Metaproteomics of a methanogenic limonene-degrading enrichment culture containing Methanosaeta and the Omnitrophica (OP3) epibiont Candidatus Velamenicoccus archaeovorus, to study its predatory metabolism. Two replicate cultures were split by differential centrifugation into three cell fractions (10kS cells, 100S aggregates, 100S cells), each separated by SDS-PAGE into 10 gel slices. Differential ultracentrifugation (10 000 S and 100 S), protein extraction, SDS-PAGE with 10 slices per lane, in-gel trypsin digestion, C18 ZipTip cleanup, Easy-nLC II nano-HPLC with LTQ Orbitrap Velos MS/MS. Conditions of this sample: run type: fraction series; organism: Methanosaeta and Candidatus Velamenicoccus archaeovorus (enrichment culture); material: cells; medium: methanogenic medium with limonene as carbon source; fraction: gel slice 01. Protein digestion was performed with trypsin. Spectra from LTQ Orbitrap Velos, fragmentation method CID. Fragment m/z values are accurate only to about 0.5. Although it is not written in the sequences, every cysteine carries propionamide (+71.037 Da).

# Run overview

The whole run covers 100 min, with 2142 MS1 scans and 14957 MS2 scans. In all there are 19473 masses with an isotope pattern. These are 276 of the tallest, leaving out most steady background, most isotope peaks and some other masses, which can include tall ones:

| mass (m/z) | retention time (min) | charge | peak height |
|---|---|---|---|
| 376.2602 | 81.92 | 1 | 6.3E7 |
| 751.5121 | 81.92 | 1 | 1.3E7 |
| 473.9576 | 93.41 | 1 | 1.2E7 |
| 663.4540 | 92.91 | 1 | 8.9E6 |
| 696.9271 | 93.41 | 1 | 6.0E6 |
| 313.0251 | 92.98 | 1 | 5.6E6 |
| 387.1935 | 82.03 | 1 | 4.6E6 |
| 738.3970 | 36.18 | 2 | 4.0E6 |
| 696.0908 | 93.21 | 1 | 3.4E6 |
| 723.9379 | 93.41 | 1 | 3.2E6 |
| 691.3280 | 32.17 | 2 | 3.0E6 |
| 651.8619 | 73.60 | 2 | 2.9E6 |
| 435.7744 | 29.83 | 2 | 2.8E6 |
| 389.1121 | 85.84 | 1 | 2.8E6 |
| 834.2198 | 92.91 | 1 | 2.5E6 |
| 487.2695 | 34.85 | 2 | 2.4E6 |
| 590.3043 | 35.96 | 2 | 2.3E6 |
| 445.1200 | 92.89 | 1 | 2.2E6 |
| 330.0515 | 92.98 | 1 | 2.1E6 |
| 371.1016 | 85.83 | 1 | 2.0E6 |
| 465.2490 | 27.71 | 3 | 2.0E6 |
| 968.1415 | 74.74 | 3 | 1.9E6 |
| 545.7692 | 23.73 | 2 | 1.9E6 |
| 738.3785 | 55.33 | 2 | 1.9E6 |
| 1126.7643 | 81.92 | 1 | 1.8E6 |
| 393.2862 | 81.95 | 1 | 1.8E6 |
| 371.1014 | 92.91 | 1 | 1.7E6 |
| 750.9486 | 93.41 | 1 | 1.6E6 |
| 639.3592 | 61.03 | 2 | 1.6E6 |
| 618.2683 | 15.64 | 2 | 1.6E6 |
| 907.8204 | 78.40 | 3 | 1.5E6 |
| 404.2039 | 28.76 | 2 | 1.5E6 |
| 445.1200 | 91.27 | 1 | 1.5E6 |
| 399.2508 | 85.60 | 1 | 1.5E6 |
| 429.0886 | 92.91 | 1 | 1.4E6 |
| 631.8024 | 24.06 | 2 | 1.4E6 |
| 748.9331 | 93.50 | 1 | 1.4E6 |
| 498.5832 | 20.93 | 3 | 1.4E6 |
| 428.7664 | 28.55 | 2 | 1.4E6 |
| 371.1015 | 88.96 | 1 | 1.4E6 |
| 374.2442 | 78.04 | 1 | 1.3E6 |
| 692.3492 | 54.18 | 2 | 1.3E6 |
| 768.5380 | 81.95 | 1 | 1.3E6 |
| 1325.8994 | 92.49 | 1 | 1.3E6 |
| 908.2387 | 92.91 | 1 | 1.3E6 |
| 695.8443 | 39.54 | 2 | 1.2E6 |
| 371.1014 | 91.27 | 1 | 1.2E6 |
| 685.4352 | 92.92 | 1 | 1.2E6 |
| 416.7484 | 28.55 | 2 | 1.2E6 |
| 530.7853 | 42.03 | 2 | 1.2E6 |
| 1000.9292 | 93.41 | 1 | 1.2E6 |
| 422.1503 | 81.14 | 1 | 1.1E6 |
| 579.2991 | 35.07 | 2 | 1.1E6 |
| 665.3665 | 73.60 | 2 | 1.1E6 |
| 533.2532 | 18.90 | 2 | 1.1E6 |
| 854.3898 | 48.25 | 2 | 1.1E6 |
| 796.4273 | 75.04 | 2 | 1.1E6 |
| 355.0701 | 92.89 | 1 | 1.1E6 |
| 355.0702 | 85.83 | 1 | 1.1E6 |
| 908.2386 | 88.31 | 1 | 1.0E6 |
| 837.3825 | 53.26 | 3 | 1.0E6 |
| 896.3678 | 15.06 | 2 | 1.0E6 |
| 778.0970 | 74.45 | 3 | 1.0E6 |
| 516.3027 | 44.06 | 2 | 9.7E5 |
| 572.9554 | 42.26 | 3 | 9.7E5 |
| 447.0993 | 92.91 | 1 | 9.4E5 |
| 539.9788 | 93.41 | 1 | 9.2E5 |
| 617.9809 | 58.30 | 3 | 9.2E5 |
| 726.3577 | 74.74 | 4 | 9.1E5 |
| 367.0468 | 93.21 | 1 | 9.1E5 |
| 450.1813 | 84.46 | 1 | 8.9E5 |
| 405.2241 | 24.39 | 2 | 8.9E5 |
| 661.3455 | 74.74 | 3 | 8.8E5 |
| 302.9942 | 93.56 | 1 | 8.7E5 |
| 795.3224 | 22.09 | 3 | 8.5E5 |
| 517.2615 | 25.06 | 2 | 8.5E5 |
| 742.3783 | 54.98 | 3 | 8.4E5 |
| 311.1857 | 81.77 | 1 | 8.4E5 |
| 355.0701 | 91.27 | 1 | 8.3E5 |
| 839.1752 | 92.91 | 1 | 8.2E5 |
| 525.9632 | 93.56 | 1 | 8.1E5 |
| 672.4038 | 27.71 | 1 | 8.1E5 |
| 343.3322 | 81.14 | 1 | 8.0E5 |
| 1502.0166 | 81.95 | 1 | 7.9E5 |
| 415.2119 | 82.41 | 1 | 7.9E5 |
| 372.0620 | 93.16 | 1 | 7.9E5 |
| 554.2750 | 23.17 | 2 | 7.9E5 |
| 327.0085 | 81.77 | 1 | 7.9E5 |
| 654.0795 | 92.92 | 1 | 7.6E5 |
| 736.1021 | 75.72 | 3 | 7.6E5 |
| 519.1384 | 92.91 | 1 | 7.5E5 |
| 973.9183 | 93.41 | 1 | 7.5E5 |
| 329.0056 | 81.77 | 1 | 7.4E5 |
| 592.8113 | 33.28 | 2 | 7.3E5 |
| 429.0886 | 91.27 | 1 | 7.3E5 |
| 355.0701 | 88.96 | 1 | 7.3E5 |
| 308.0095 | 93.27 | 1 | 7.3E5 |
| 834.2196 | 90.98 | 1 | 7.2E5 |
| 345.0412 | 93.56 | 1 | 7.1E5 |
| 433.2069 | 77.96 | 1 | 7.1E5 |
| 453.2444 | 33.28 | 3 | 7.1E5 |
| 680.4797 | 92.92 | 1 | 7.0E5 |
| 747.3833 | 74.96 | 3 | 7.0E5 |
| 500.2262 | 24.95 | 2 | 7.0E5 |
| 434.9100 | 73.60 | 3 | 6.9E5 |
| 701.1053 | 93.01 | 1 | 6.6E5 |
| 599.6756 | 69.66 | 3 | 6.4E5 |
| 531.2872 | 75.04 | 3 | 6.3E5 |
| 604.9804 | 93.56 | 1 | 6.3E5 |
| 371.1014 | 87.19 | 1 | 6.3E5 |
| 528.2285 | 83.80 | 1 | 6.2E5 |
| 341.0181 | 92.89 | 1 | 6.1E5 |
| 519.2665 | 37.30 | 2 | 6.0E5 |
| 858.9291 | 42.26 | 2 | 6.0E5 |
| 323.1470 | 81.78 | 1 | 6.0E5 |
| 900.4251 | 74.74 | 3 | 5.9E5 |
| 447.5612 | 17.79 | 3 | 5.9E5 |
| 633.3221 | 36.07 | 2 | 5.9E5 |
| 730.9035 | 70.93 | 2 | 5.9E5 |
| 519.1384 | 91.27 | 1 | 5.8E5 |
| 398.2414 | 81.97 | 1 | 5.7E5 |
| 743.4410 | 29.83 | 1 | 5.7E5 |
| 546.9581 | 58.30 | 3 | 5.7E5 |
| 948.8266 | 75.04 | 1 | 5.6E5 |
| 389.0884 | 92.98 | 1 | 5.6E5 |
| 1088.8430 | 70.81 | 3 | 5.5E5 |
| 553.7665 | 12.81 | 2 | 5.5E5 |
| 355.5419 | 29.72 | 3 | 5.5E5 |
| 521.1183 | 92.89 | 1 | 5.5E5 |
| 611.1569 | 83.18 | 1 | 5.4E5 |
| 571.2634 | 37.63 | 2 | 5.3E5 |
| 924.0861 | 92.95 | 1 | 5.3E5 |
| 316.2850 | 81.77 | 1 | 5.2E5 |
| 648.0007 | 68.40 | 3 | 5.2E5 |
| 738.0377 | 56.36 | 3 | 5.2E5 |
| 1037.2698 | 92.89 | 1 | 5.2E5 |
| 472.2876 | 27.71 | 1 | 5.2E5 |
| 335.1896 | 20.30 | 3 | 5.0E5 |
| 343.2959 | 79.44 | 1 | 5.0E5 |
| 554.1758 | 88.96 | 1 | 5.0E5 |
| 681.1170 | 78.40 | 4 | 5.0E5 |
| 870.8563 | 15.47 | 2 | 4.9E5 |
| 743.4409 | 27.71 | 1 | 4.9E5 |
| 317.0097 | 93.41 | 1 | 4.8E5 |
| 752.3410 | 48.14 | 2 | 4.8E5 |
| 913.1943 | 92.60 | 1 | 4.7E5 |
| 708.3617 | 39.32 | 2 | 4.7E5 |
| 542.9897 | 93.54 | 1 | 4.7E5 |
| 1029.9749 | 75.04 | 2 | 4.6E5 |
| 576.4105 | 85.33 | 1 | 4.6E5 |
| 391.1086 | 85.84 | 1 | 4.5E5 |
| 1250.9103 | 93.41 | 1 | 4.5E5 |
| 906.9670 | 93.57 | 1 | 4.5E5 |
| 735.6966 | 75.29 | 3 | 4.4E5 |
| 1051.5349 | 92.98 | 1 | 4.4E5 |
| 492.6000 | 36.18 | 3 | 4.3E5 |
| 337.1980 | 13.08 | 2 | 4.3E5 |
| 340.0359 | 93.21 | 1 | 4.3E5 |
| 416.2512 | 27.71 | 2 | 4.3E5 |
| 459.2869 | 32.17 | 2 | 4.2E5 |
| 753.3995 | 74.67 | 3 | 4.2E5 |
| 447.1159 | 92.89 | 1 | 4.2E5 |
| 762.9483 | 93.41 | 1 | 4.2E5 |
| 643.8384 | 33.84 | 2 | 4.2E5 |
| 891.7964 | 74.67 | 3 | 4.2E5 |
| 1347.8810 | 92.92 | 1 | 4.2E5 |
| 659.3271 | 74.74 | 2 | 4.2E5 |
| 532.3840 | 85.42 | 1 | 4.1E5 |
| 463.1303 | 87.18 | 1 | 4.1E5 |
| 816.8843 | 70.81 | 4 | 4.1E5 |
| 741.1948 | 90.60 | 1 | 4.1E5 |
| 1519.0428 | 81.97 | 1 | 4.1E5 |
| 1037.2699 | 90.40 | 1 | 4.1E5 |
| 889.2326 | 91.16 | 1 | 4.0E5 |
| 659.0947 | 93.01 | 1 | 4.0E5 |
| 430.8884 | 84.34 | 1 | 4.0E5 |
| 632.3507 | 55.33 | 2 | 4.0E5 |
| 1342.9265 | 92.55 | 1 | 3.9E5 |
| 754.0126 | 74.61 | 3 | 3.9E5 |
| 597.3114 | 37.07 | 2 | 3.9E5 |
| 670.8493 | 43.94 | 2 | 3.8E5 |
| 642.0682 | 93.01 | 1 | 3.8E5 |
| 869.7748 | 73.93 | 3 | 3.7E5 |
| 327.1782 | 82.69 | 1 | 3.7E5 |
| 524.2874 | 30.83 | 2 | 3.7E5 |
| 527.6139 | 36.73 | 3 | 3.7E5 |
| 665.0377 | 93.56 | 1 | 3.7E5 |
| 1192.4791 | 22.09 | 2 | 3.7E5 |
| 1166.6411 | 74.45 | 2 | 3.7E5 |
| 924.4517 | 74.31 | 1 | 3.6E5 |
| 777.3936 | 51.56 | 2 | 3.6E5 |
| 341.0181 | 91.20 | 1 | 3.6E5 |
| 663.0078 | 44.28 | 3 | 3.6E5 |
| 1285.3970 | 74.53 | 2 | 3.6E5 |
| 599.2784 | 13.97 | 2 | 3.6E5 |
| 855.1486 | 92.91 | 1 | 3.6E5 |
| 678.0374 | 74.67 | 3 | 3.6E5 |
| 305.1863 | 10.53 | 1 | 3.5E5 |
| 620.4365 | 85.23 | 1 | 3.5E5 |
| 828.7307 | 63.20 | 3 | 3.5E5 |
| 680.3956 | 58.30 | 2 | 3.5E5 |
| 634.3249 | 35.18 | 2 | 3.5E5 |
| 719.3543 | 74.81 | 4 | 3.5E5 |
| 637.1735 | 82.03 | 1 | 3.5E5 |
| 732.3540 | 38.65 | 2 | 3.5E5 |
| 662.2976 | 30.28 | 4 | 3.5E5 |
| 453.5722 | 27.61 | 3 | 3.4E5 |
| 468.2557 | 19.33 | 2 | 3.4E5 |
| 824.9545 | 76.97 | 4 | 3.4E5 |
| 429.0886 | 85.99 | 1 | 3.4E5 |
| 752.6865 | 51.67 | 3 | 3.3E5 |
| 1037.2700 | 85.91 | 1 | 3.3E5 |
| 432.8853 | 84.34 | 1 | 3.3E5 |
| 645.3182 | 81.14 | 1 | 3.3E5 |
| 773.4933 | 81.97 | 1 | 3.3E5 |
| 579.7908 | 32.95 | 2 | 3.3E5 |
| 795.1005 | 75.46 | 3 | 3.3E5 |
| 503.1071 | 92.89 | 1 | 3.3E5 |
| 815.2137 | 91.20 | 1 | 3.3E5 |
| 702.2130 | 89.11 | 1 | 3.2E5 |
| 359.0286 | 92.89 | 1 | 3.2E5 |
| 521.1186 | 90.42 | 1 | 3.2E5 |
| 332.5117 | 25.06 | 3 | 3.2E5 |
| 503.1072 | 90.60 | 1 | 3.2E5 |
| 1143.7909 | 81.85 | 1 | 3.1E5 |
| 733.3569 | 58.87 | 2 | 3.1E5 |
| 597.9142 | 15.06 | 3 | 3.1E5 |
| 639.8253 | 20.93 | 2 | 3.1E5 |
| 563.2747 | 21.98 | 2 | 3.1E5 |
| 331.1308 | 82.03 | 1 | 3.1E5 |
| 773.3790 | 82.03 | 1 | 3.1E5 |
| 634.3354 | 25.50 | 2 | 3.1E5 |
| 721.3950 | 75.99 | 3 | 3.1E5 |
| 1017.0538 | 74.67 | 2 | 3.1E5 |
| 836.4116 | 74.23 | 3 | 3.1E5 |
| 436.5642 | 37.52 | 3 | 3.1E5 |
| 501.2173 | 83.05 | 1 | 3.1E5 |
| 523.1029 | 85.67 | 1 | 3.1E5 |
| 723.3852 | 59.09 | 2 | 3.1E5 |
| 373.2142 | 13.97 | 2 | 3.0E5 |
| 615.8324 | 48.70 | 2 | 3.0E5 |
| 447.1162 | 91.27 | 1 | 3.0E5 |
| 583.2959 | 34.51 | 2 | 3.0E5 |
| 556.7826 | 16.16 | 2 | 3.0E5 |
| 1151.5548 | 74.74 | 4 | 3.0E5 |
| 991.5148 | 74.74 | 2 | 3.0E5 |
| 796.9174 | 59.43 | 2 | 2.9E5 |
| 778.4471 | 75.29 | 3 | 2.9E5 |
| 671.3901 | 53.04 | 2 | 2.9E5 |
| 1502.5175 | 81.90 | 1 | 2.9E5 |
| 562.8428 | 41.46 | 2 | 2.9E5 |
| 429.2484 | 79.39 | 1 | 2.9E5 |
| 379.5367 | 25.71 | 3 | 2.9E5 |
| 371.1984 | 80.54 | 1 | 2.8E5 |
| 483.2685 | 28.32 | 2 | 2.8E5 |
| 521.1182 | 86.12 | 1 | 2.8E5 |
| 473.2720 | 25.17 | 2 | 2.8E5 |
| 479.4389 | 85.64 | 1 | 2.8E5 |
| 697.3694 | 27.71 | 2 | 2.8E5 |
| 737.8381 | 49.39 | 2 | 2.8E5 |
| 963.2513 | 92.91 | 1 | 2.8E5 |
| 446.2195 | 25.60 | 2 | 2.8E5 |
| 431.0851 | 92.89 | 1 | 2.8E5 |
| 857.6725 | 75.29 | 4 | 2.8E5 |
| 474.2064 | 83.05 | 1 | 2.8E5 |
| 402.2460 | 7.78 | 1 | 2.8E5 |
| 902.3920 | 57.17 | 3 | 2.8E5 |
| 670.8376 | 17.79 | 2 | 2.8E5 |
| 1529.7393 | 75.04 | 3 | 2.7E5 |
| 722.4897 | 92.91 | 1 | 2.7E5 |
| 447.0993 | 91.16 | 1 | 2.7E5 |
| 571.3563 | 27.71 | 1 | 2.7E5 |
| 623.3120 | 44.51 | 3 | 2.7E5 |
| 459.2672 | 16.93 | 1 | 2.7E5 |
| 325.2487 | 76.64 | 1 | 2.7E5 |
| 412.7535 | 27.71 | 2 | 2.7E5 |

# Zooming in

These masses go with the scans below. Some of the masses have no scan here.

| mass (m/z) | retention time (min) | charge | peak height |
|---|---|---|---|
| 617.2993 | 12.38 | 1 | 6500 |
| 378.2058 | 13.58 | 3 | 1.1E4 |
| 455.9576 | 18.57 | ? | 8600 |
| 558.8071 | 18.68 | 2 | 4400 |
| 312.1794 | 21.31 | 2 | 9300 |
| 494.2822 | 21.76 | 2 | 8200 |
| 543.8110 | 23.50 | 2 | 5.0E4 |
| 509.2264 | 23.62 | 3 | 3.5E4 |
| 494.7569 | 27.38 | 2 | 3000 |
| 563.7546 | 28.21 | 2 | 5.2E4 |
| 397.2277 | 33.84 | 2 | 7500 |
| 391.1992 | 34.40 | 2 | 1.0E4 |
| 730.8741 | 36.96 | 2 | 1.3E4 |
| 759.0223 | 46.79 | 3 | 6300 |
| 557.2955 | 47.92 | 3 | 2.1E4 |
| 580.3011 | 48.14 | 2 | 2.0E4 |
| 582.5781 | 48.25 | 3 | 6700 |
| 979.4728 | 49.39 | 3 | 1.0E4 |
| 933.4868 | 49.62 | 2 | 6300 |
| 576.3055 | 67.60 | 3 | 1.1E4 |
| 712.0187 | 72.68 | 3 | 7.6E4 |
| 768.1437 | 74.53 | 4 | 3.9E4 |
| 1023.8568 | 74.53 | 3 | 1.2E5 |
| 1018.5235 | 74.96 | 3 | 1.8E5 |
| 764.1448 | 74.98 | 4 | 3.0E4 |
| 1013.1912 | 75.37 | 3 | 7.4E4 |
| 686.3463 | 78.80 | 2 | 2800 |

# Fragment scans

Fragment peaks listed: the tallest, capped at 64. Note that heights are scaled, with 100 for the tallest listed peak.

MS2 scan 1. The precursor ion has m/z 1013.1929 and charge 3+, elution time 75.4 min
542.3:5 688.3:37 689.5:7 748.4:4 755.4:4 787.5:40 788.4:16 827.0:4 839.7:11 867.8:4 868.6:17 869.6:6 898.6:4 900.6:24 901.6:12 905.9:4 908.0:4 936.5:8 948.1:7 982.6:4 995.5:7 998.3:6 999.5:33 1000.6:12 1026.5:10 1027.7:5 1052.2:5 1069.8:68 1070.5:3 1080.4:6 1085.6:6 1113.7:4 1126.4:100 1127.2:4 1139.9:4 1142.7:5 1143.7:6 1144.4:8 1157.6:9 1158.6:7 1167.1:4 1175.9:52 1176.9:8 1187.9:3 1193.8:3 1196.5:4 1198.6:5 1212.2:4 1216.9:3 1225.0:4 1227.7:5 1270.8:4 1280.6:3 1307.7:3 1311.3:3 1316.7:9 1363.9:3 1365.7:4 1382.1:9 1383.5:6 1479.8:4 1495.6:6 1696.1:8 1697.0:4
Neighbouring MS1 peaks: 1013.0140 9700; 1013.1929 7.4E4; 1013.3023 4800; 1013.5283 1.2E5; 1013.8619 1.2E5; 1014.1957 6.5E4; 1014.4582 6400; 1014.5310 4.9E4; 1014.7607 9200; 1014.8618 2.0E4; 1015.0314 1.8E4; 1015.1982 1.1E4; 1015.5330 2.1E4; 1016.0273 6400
Top hit: LPQGVEMIMPGDNITVEAELIVPIAMEK, strong, 90%
What each peak is:
688.3,y6
689.5,y6 isotope
748.4,b14++
755.4,b7
787.5,y7
788.4,y7 isotope
839.7,b16-H2O++
868.6,b8
869.6,b8 isotope
900.6,y8
901.6,y8 isotope
982.6,b9-NH3
999.5,b9
1000.6,b9 isotope
1069.8,b20++
1085.6,y20++
1126.4,b21++
1142.7,y10
1175.9,b22++
1365.7,b13-NH3
1382.1,b26++
1495.6,b14
1696.1,b16
1697.0,b16 isotope

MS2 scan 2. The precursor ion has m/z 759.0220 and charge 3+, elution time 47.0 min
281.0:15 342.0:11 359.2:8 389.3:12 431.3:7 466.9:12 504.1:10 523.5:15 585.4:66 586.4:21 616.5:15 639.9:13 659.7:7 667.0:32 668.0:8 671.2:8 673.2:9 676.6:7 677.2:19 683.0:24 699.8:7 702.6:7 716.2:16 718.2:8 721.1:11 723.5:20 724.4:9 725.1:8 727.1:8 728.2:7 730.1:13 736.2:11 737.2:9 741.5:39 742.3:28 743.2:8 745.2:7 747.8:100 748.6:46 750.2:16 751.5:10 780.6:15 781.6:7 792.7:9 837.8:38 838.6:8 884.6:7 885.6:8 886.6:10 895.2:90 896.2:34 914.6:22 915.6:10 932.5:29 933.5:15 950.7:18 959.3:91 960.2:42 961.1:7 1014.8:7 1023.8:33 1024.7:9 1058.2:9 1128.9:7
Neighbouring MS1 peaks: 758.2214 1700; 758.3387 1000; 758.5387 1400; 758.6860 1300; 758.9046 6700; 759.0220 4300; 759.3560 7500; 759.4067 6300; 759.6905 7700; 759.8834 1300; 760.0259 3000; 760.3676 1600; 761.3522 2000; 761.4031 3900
Top hit: DNEQDNNLTSVLANTREEGR, very strong, 99%
What each peak is:
359.2,b3
431.3,y7++
466.9,y8++
616.5,y11++
639.9,y17+++
667.0,y12++
683.0,y18+++
716.2,b6
723.5,y13++
747.8,y6
780.6,y14++
837.8,y15++
884.6,b16-H2O++
895.2,y16++
914.6,y8-H2O
915.6,y8-H2O isotope
932.5,y8
933.5,y8 isotope
959.3,y17++
1014.8,y18-H2O++
1023.8,y18++

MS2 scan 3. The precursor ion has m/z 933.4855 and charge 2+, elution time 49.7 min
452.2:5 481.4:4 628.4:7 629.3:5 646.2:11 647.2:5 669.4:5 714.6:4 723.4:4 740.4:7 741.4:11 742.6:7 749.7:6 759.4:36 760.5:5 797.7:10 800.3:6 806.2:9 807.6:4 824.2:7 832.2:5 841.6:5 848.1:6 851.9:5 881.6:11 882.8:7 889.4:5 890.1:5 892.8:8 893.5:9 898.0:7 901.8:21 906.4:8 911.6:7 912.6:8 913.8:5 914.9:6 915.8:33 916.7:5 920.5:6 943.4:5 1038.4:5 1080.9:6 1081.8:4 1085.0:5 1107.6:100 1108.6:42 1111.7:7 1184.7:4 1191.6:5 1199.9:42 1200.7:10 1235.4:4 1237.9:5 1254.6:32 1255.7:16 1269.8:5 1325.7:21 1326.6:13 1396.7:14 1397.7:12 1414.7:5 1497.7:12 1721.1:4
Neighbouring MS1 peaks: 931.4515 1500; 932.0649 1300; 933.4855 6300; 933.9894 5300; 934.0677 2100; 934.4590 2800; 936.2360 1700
Top hit: IAAITAAM[Oxidation]PEGTGLTSFAK, very strong, 99%
What each peak is:
723.4,y7
741.4,b8-H2O
742.6,b8-H2O isotope
759.4,b8
760.5,b8 isotope
806.2,y16++
841.6,y17++
881.6,y9
1107.6,y11
1108.6,y11 isotope
1254.6,y12
1255.7,y12 isotope
1325.7,y13
1326.6,y13 isotope
1396.7,y14
1397.7,y14 isotope
1414.7,b15
1497.7,y15

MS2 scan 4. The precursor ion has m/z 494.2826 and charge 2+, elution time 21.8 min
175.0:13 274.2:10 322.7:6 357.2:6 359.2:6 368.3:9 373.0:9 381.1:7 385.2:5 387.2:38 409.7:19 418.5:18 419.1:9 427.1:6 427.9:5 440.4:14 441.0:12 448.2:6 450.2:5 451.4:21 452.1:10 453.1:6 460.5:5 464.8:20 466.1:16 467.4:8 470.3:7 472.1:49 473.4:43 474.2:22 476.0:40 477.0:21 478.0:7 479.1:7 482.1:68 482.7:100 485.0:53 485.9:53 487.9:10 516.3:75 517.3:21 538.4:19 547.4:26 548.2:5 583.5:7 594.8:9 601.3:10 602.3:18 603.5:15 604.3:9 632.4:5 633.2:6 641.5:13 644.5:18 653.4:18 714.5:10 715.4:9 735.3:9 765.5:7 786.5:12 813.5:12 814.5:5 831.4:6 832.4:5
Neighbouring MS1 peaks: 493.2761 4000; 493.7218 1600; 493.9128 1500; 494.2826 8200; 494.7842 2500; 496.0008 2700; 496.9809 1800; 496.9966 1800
Top hit: RVTDELVR, very strong, 99%
What each peak is:
175.0,y1
274.2,y2
357.2,b3
387.2,y3
472.1,b4
485.0,p-H2O++
516.3,y4
517.3,y4 isotope
601.3,b5
813.5,b7
831.4,y7

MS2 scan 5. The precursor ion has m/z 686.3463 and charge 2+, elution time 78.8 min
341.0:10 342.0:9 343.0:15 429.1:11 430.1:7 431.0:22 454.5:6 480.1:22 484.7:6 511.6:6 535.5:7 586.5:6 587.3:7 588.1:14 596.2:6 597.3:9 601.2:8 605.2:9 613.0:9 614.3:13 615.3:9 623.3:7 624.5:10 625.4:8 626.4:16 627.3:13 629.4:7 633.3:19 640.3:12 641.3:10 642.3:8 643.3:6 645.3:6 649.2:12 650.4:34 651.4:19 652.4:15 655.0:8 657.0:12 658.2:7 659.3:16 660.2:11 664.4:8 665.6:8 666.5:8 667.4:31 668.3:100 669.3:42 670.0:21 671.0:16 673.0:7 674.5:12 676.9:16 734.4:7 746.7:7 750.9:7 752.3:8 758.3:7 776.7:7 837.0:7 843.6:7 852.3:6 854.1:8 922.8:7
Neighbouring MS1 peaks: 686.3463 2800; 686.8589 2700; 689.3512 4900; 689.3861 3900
Top hit: unknown

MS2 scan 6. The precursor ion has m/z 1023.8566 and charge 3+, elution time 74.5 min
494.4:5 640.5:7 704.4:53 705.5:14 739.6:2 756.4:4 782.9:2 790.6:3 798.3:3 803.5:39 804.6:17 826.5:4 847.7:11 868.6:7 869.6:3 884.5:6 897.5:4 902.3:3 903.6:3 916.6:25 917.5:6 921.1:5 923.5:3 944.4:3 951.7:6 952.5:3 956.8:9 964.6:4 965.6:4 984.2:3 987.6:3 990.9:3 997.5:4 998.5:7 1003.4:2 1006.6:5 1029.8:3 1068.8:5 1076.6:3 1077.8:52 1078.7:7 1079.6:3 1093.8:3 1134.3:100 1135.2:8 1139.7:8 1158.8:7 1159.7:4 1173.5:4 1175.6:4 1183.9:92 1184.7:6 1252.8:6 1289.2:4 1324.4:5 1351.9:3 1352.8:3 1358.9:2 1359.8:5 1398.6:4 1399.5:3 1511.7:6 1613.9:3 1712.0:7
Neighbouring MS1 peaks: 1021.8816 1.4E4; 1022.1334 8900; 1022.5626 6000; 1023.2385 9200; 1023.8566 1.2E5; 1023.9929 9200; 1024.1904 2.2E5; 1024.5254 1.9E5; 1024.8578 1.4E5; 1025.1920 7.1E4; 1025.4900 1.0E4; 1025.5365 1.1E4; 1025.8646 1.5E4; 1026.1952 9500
Top hit: LPQGVEM[Oxidation]IMPGDNITVEAELIVPIAM[Oxidation]EK, moderate, 75%; LPQGVEMIM[Oxidation]PGDNITVEAELIVPIAM[Oxidation]EK, very weak, 15%
The peaks do not settle the modification site.
What each peak is (top candidate):
494.4,y4
704.4,y6
705.5,y6 isotope
756.4,b14++
803.5,y7
804.6,y7 isotope
847.7,b16-H2O++
884.5,b8
916.6,y8
917.5,y8 isotope
921.1,b17++
956.8,b18++
987.6,a9
997.5,b9-H2O
998.5,b9-NH3
1077.8,b20++
1093.8,y20++
1134.3,b21++
1158.8,y10
1159.7,y10 isotope
1183.9,b22++
1324.4,b25++
1358.9,y12
1398.6,b13
1399.5,b13 isotope
1511.7,b14
1712.0,b16

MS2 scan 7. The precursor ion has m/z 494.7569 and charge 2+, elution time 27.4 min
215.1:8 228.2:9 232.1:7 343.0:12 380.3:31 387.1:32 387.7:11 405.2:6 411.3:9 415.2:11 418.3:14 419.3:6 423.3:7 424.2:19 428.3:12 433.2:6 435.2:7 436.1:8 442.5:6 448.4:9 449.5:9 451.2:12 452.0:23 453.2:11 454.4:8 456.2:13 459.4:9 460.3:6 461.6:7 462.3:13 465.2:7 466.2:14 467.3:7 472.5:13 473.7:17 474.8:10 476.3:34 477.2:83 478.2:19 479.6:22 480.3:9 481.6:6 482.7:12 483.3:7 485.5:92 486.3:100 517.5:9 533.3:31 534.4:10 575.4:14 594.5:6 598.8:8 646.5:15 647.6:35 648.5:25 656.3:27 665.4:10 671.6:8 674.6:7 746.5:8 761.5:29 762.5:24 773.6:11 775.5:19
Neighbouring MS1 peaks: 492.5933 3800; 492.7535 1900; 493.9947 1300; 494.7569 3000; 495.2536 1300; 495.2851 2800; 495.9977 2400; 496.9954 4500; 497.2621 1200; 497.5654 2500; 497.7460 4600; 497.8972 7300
Top hit: LNDLDSVGR, moderate, 70%
What each peak is:
228.2,b2
232.1,y2
418.3,y4
485.5,p-H2O++
533.3,y5
534.4,y5 isotope
646.5,y6
761.5,y7

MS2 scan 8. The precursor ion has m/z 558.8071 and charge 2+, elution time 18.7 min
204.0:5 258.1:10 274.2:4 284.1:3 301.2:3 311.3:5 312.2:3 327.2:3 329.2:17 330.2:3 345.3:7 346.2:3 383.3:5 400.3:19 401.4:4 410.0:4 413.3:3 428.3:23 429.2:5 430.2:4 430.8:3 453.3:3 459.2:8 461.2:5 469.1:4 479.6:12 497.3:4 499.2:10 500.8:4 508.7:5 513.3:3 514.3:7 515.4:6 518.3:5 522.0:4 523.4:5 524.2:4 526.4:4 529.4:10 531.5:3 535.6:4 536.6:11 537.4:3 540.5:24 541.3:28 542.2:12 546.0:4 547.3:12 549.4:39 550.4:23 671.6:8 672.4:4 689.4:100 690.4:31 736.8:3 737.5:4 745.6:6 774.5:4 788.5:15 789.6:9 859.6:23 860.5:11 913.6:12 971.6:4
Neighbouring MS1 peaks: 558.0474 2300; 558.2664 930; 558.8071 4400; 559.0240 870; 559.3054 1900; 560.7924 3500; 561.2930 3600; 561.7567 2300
Top hit: TGVAVPMKEGK, very strong, 99%
What each peak is:
258.1,b3
301.2,a4
311.3,b4-H2O
329.2,b4
400.3,a5
428.3,b5
429.2,b5 isotope
461.2,y4
549.4,p-H2O++
689.4,y6
690.4,y6 isotope
788.5,y7
789.6,y7 isotope
859.6,y8
860.5,y8 isotope
913.6,b9

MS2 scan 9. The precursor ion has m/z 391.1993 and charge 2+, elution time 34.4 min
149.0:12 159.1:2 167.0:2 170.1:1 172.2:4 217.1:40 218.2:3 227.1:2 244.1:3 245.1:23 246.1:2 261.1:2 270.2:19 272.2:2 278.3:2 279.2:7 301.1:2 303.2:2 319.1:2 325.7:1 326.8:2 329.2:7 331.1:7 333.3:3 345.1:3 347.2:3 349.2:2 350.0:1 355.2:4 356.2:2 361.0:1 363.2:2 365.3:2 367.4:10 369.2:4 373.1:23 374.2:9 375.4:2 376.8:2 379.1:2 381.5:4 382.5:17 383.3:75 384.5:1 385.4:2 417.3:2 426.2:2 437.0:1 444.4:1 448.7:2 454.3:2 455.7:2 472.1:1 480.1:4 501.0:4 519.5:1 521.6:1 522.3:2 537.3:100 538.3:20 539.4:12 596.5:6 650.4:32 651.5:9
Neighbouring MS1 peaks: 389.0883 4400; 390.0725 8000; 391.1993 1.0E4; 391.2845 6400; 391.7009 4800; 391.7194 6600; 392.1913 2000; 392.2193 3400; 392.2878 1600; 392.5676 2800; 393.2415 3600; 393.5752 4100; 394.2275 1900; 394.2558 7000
Top hit: MLGDFAK, very strong, 99%
What each peak is:
217.1,a2
227.1,b2-H2O
245.1,b2
347.2,y3-H2O
365.3,y3
382.5,p-H2O++
480.1,y4
537.3,y5
538.3,y5 isotope
650.4,y6
651.5,y6 isotope

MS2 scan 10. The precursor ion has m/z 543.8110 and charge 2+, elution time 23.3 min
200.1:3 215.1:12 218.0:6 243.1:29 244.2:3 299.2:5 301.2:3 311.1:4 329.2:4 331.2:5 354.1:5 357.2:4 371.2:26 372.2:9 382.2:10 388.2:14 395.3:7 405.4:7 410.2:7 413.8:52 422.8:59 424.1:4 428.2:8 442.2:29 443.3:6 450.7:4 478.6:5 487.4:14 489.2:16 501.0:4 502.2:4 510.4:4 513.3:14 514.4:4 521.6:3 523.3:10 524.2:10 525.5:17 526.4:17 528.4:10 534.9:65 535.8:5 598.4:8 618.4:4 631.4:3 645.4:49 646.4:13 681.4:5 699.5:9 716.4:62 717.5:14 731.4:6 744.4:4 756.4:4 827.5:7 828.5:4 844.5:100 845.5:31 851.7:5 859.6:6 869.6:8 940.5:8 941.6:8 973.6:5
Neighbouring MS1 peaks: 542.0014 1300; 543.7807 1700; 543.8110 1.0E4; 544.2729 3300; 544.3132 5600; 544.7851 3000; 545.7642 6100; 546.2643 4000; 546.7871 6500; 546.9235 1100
Top hit: IEQAVGTGLAK, very strong, 99%
What each peak is:
200.1,y2-H2O
215.1,a2
218.0,y2
243.1,b2
331.2,y3
354.1,b3-NH3
371.2,b3
372.2,b3 isotope
388.2,y4
413.8,y9-H2O++
422.8,y9++
424.1,b4-H2O
442.2,b4
443.3,b4 isotope
487.4,y10++
489.2,y5
513.3,a5
523.3,b5-H2O
524.2,b5-NH3
534.9,p-H2O++
598.4,b6
645.4,y7
646.4,y7 isotope
681.4,b7-H2O
699.5,b7
716.4,y8
717.5,y8 isotope
756.4,b8
827.5,y9-NH3
828.5,y9-NH3 isotope
844.5,y9
845.5,y9 isotope
940.5,b10
973.6,y10

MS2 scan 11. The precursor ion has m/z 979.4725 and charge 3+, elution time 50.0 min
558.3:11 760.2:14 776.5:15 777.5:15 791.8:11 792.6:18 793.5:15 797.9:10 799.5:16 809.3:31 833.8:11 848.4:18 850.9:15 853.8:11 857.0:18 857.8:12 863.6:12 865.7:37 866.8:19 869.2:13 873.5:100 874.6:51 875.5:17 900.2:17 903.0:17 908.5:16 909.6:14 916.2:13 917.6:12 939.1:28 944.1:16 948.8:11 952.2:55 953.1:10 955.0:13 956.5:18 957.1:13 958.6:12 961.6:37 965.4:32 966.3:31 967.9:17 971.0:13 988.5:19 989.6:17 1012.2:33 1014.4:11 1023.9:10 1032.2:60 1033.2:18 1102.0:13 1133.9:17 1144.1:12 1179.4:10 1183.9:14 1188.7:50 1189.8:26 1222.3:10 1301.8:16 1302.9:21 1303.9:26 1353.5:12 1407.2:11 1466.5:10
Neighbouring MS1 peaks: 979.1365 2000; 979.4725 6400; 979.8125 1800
Top hit: TETPAAVSYHM[Oxidation]NNTTISLDPSSSIAGVR isolated at M+1, very weak, 35%; TETPAAVSYHM[Oxidation]N[Deamidated]NTTISLDPSSSIAGVR, very weak, 25%; TETPAAVSYHM[Oxidation]NN[Deamidated]TTISLDPSSSIAGVR, very weak, 25%
What each peak is (top candidate):
776.5,y8
809.3,y16++ or b15-H2O++
865.7,b16-H2O++
873.5,y9
965.4,b18-H2O++
988.5,y10
1032.2,b19++
1133.9,y21++
1188.7,y12
1189.8,y12 isotope
1301.8,y13
1302.9,y25++ or b25++
1353.5,y26++

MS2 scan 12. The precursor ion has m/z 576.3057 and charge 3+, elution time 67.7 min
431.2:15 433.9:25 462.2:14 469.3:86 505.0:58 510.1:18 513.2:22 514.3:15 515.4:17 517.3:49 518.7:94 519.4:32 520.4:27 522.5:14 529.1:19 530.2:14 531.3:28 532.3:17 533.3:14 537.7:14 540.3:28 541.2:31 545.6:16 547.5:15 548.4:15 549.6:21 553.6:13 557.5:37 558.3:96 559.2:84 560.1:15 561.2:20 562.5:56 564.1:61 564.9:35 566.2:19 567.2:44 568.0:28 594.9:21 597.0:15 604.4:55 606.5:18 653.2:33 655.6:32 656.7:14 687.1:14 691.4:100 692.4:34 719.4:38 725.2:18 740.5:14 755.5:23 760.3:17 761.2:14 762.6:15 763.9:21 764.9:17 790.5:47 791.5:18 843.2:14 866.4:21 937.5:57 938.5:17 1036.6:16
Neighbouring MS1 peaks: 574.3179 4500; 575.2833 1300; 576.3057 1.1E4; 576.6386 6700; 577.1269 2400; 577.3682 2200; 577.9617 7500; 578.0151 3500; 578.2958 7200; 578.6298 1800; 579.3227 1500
Top hit: LSGFNSIFAVSSIDAAK, very strong, 99%
What each peak is:
431.2,y9++
433.9,b8++
469.3,b9++
505.0,y10++
517.3,y5
518.7,b10++
562.5,b11++
604.4,y6
691.4,y7
692.4,y7 isotope
719.4,b7
763.9,y15++
790.5,y8
791.5,y8 isotope
866.4,b8
937.5,b9
938.5,b9 isotope
1036.6,b10

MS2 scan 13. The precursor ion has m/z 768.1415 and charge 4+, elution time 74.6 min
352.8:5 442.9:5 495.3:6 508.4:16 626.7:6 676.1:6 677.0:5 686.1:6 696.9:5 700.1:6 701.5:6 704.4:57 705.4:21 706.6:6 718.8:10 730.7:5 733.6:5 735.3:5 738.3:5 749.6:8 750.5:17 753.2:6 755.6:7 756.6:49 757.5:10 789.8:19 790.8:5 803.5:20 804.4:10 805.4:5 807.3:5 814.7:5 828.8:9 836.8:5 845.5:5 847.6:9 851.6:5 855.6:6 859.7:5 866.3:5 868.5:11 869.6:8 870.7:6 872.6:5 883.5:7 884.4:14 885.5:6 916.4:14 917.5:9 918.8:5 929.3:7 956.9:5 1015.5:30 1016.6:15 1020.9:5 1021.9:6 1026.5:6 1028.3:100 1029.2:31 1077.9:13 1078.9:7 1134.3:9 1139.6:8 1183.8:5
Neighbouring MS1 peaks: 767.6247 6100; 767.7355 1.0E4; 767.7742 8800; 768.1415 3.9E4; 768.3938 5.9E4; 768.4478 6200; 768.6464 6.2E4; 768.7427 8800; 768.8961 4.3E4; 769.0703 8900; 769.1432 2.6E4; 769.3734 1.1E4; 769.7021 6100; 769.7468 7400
Top hit: LPQGVEM[Oxidation]IMPGDNITVEAELIVPIAM[Oxidation]EK, weak, 55%; LPQGVEMIM[Oxidation]PGDNITVEAELIVPIAM[Oxidation]EK, very weak, 35%
The peaks do not settle the modification site.
What each peak is (top candidate):
495.3,b5
508.4,b9++
704.4,y6
705.4,y6 isotope
756.6,b14++
803.5,y7
804.4,y7 isotope
847.6,b16-H2O++
884.4,b8
885.5,b8 isotope
916.4,y8
917.5,y8 isotope
1015.5,b9
1016.6,b9 isotope
1020.9,b19++
1028.3,y19++
1077.9,b20++
1134.3,b21++
1183.8,b22++

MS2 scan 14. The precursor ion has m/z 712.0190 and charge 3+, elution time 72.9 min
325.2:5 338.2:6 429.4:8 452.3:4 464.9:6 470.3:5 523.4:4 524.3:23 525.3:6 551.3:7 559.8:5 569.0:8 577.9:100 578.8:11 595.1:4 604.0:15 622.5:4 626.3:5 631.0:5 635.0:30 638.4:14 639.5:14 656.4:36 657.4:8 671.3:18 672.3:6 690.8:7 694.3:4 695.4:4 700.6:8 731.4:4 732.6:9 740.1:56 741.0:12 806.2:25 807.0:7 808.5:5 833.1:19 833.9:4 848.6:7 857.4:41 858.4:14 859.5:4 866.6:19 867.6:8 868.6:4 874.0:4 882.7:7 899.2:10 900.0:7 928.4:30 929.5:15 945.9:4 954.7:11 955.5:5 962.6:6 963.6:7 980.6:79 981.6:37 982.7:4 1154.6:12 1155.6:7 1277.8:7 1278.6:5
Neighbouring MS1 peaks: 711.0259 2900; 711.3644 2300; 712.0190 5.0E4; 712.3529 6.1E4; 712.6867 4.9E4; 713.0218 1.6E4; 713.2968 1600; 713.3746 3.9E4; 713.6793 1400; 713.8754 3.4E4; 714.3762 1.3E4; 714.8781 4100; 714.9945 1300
Top hit: LLGSVGEPINPEAWM[Oxidation]WYR, very strong, 99%
What each peak is:
338.2,y2
429.4,y5++
452.3,b5-H2O
464.9,y6++
470.3,b5
524.3,y3
525.3,y3 isotope
577.9,y8++
604.0,b12++
635.0,y9++
638.4,b7-H2O
656.4,b7
657.4,b7 isotope
671.3,y4
672.3,y4 isotope
732.6,b14++
740.1,y11++
806.2,b15++
833.1,y13++
857.4,y5
858.4,y5 isotope
866.6,b9
867.6,b9 isotope
899.2,b16++
928.4,y6
929.5,y6 isotope
954.7,y16++
962.6,b10-H2O
980.6,b10 or b17++
1154.6,y8
1155.6,y8 isotope
1277.8,b13
1278.6,b13 isotope

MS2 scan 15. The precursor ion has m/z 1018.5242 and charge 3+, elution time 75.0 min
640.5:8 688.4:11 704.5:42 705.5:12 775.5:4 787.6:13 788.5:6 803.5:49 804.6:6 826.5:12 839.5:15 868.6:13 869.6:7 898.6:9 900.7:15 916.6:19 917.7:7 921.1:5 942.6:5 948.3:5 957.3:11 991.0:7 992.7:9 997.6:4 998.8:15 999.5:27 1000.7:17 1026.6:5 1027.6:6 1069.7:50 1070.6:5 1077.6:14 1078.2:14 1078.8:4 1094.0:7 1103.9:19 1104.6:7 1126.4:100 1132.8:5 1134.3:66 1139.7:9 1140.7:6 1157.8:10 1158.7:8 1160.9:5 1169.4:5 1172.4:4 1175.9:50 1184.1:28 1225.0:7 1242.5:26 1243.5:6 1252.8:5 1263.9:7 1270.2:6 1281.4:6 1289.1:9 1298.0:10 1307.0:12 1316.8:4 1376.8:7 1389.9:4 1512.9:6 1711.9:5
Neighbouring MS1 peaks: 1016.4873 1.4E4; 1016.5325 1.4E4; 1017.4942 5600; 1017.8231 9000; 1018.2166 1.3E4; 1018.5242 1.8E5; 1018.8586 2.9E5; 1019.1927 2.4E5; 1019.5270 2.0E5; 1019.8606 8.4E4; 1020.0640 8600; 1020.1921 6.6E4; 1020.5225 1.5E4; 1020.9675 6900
Compared with scan 1, this peptide measures about 15.99 Da heavier. The peaks in common include scan 1's b8, b9, b20++, b21++ and b22++. Moved by the same mass, divided by the ion's charge: scan 1's b26++ to 1389.9, y6 to 704.5, y7 to 803.5, y8 to 916.6.
Top hit: LPQGVEMIMPGDNITVEAELIVPIAM[Oxidation]EK, weak, 60%
What each peak is:
704.5,y6
705.5,y6 isotope
803.5,y7
804.6,y7 isotope
839.5,b16-H2O++
868.6,b8
869.6,b8 isotope
898.6,y8-H2O
916.6,y8
917.7,y8 isotope
999.5,b9
1000.7,b9 isotope
1069.7,b20++
1126.4,b21++
1175.9,b22++
1389.9,b26++

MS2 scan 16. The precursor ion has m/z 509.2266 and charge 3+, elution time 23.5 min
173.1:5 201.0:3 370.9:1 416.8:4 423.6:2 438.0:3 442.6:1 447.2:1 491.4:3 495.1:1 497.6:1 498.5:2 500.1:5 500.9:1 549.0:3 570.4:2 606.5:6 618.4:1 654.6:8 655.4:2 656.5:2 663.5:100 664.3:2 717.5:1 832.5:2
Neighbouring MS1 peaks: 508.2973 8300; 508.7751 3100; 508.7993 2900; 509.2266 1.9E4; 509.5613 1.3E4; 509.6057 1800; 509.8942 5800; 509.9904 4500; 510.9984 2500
Top hit: SINDTYGHQYGDR, very strong, 99%
What each peak is:
173.1,a2
201.0,b2
416.8,y7++
498.5,y8++
549.0,y9++
606.5,y10++
654.6,y11-H2O++ or y11-NH3++
663.5,y11++
832.5,y7

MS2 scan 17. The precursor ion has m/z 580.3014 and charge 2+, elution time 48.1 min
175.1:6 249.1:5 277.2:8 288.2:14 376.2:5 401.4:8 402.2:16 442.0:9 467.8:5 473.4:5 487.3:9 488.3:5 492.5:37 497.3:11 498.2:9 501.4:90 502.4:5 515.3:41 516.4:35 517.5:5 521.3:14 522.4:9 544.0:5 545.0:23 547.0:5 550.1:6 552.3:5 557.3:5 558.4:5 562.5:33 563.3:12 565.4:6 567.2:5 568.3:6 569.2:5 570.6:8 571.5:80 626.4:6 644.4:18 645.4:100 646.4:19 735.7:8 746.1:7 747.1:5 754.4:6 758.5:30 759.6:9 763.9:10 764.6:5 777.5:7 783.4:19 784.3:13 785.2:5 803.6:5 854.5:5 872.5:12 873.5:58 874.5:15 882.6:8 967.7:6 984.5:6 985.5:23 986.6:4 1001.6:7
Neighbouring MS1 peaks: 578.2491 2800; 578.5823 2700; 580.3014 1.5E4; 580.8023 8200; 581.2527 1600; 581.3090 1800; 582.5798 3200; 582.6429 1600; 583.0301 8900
Top hit: ASQDIEDLIR, very strong, 99%
What each peak is:
175.1,y1
288.2,y2
401.4,y3
402.2,b4
487.3,a5
492.5,y8-H2O++
497.3,b5-H2O
501.4,y8++
515.3,b5
516.4,y4
517.5,y4 isotope
545.0,y9++
571.5,p-H2O++
626.4,b6-H2O
644.4,b6
645.4,y5
646.4,y5 isotope
758.5,y6
759.6,y6 isotope
854.5,b8-H2O
872.5,b8
873.5,y7
874.5,y7 isotope
967.7,b9-H2O
984.5,y8-NH3
985.5,b9
986.6,b9 isotope
1001.6,y8

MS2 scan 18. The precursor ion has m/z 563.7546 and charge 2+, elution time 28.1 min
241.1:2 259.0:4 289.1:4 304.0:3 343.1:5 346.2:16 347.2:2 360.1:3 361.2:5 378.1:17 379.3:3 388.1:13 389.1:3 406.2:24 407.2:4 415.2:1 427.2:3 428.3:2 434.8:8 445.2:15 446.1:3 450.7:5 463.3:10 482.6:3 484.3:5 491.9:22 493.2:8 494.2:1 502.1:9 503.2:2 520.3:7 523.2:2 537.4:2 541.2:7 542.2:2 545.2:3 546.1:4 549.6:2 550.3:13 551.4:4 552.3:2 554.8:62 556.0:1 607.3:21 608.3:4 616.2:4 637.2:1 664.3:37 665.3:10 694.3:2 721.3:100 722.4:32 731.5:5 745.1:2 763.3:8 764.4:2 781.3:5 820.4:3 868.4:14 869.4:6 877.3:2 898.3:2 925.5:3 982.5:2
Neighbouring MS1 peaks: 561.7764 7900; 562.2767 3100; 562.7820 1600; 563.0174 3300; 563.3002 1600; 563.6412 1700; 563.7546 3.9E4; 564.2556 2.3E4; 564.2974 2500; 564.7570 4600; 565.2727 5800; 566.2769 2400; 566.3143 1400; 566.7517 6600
Top hit: none found

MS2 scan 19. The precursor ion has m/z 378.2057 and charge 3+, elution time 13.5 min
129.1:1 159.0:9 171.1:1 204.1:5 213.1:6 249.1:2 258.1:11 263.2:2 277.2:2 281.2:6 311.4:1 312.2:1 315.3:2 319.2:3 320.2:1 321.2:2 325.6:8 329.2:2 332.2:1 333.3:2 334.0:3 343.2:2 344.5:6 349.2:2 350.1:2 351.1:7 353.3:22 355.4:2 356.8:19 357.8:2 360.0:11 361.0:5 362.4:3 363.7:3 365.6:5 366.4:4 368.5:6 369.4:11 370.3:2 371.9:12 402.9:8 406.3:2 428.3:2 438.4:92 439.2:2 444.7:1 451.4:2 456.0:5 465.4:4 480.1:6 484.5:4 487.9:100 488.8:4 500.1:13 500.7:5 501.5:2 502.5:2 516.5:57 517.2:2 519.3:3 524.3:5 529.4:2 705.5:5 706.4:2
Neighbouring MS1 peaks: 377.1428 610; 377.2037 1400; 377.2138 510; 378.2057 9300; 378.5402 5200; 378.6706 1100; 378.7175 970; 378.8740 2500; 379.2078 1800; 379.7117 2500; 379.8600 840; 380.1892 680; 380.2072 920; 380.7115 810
Compared with scan 8, the neutral mass is about 16.00 Da heavier. Shared peaks include that scan's b3, b4 and b5. Moved by the same mass: that scan's y6 to 705.5.
Top hit: TGVAVPM[Oxidation]KEGK, very strong, 99%
What each peak is:
159.0,b2
204.1,y2
258.1,b3
329.2,b4
333.3,y3
353.3,y6++
402.9,y7++
428.3,b5
438.4,y8++
465.4,b9++
487.9,y9++
516.5,y10++
705.5,y6
706.4,y6 isotope

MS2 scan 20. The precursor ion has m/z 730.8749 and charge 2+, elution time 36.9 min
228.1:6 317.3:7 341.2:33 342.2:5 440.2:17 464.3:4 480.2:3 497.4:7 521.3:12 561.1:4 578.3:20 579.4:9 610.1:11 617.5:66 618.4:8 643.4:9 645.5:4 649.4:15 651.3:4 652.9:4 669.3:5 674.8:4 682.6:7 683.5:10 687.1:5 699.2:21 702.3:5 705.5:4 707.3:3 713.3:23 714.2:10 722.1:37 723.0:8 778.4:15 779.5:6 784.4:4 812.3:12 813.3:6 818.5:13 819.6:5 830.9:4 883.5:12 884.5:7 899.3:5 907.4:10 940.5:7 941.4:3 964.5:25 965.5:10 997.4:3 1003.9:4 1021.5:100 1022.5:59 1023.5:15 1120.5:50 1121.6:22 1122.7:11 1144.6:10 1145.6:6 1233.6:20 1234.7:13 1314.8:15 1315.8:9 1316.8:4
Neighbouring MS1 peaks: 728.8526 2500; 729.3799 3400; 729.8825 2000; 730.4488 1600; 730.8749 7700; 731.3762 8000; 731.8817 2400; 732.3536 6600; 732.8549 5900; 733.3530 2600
Top hit: NILVGGEEAGGM[Oxidation]GLK, very strong, 99%
What each peak is:
228.1,b2
317.3,y3
341.2,b3
440.2,b4
464.3,y4
480.2,b5-NH3
497.4,b5
521.3,y5
578.3,y6
579.4,y6 isotope
617.5,y13++
649.4,y7
683.5,b7
722.1,p-H2O++
778.4,y8
779.5,y8 isotope
784.4,a8
883.5,b9
884.5,b9 isotope
907.4,y9
940.5,b10
941.4,b10 isotope
964.5,y10
965.5,y10 isotope
997.4,b11
1021.5,y11
1022.5,y11 isotope
1120.5,y12
1121.6,y12 isotope
1144.6,b12
1145.6,b12 isotope
1233.6,y13
1234.7,y13 isotope
1314.8,b14
1315.8,b14 isotope

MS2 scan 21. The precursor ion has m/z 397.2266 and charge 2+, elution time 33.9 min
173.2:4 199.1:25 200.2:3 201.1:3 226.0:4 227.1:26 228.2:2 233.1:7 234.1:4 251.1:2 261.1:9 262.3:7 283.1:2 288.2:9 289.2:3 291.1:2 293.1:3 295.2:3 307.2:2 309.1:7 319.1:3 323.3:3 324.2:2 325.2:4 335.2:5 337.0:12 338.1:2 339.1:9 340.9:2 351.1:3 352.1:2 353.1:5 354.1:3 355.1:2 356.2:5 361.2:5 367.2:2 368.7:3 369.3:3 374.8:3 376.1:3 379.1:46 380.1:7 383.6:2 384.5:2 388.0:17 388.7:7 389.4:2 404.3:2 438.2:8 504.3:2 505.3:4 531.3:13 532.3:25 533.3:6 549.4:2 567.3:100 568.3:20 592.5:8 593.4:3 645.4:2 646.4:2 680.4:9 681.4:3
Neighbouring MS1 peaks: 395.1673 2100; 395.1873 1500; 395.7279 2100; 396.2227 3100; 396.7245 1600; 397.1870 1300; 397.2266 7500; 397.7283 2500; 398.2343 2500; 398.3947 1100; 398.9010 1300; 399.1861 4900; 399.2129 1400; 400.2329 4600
Top hit: none found

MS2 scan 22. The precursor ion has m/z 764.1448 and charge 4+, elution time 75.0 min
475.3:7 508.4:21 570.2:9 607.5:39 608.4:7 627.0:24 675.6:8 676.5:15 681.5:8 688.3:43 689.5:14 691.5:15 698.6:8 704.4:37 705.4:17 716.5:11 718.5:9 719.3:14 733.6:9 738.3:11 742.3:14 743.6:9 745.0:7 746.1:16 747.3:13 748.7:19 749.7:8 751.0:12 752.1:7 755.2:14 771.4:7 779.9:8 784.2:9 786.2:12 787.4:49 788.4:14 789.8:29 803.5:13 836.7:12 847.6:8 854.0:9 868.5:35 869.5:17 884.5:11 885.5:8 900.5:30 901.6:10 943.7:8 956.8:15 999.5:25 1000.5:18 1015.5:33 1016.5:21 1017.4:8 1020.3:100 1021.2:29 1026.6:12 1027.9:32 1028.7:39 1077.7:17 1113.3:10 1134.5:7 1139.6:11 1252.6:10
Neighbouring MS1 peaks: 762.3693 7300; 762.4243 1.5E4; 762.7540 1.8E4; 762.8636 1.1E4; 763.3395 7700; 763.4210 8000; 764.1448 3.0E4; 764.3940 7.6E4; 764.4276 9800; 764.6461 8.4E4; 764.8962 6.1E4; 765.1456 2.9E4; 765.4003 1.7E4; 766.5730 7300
Relative to scan 1, the neutral mass is about 15.99 Da heavier. The peaks in common include that scan's b8, y6, y7 and y8. Moved by the same mass, divided by the ion's charge: scan 1's b9 to 1015.5, b20++ to 1077.7.
Top hit: LPQGVEMIM[Oxidation]PGDNITVEAELIVPIAMEK, moderate, 70%; LPQGVEM[Oxidation]IMPGDNITVEAELIVPIAMEK, very weak, 20%
The peaks do not settle the modification site.
What each peak is (top candidate):
607.5,y11++
688.3,y6
689.5,y6 isotope
738.3,b7-NH3
787.4,y7
788.4,y7 isotope
847.6,b16-H2O++
868.5,b8
869.5,b8 isotope
900.5,y8
901.6,y8 isotope
1015.5,b9
1016.5,b9 isotope
1020.3,y19++
1077.7,b20++

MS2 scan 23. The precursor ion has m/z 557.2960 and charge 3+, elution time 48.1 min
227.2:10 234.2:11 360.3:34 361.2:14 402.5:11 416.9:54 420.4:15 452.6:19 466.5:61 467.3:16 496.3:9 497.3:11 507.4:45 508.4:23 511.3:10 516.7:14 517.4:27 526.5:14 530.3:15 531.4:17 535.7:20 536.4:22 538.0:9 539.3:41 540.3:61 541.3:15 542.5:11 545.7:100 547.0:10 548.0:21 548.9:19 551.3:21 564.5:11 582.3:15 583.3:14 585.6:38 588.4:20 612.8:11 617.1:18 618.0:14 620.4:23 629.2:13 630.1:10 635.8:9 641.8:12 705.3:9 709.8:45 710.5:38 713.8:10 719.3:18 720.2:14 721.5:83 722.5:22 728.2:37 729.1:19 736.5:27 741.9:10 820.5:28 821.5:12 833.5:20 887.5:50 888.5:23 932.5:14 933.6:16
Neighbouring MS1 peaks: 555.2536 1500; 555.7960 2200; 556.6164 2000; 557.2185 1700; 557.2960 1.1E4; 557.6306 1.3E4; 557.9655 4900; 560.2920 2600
Top hit: QDGSIVHLVTISGESK, very strong, 99%
What each peak is:
227.2,b2-NH3
234.2,y2
416.9,b8-H2O++
420.4,y4
466.5,b9-H2O++
507.4,y5
582.3,b6-H2O or b11++
585.6,y11++
620.4,y6
721.5,y7
722.5,y7 isotope
820.5,y8
821.5,y8 isotope
933.6,y9

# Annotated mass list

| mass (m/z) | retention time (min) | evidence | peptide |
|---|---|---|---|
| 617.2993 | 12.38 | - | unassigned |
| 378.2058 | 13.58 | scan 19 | TGVAVPM[Oxidation]KEGK |
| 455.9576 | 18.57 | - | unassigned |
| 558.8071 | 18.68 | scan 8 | TGVAVPMKEGK |
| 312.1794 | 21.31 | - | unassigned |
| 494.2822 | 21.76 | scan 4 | RVTDELVR |
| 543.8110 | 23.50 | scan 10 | IEQAVGTGLAK |
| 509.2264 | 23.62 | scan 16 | SINDTYGHQYGDR |
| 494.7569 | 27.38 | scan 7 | LNDLDSVGR (uncertain) |
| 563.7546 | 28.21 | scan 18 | unassigned |
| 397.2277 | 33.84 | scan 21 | unassigned |
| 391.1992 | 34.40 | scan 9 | MLGDFAK |
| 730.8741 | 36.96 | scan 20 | NILVGGEEAGGM[Oxidation]GLK |
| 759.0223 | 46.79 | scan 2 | DNEQDNNLTSVLANTREEGR |
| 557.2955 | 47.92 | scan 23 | QDGSIVHLVTISGESK |
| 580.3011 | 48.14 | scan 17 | ASQDIEDLIR |
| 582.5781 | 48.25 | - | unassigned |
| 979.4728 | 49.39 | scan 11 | TETPAAVSYHM[Oxidation]NNTTISLDPSSSIAGVR isolated at M+1 (modification uncertain) |
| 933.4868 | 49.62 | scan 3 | IAAITAAM[Oxidation]PEGTGLTSFAK |
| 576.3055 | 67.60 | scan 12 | LSGFNSIFAVSSIDAAK |
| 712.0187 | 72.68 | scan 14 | LLGSVGEPINPEAWM[Oxidation]WYR |
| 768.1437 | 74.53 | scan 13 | LPQGVEM[Oxidation]IMPGDNITVEAELIVPIAM[Oxidation]EK (site uncertain) |
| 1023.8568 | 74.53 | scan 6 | LPQGVEM[Oxidation]IMPGDNITVEAELIVPIAM[Oxidation]EK (site uncertain) |
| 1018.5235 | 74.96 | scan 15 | LPQGVEMIMPGDNITVEAELIVPIAM[Oxidation]EK (uncertain) |
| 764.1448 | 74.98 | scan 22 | LPQGVEMIM[Oxidation]PGDNITVEAELIVPIAMEK (site uncertain) |
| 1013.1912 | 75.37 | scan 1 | LPQGVEMIMPGDNITVEAELIVPIAMEK |
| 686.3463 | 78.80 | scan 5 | unassigned |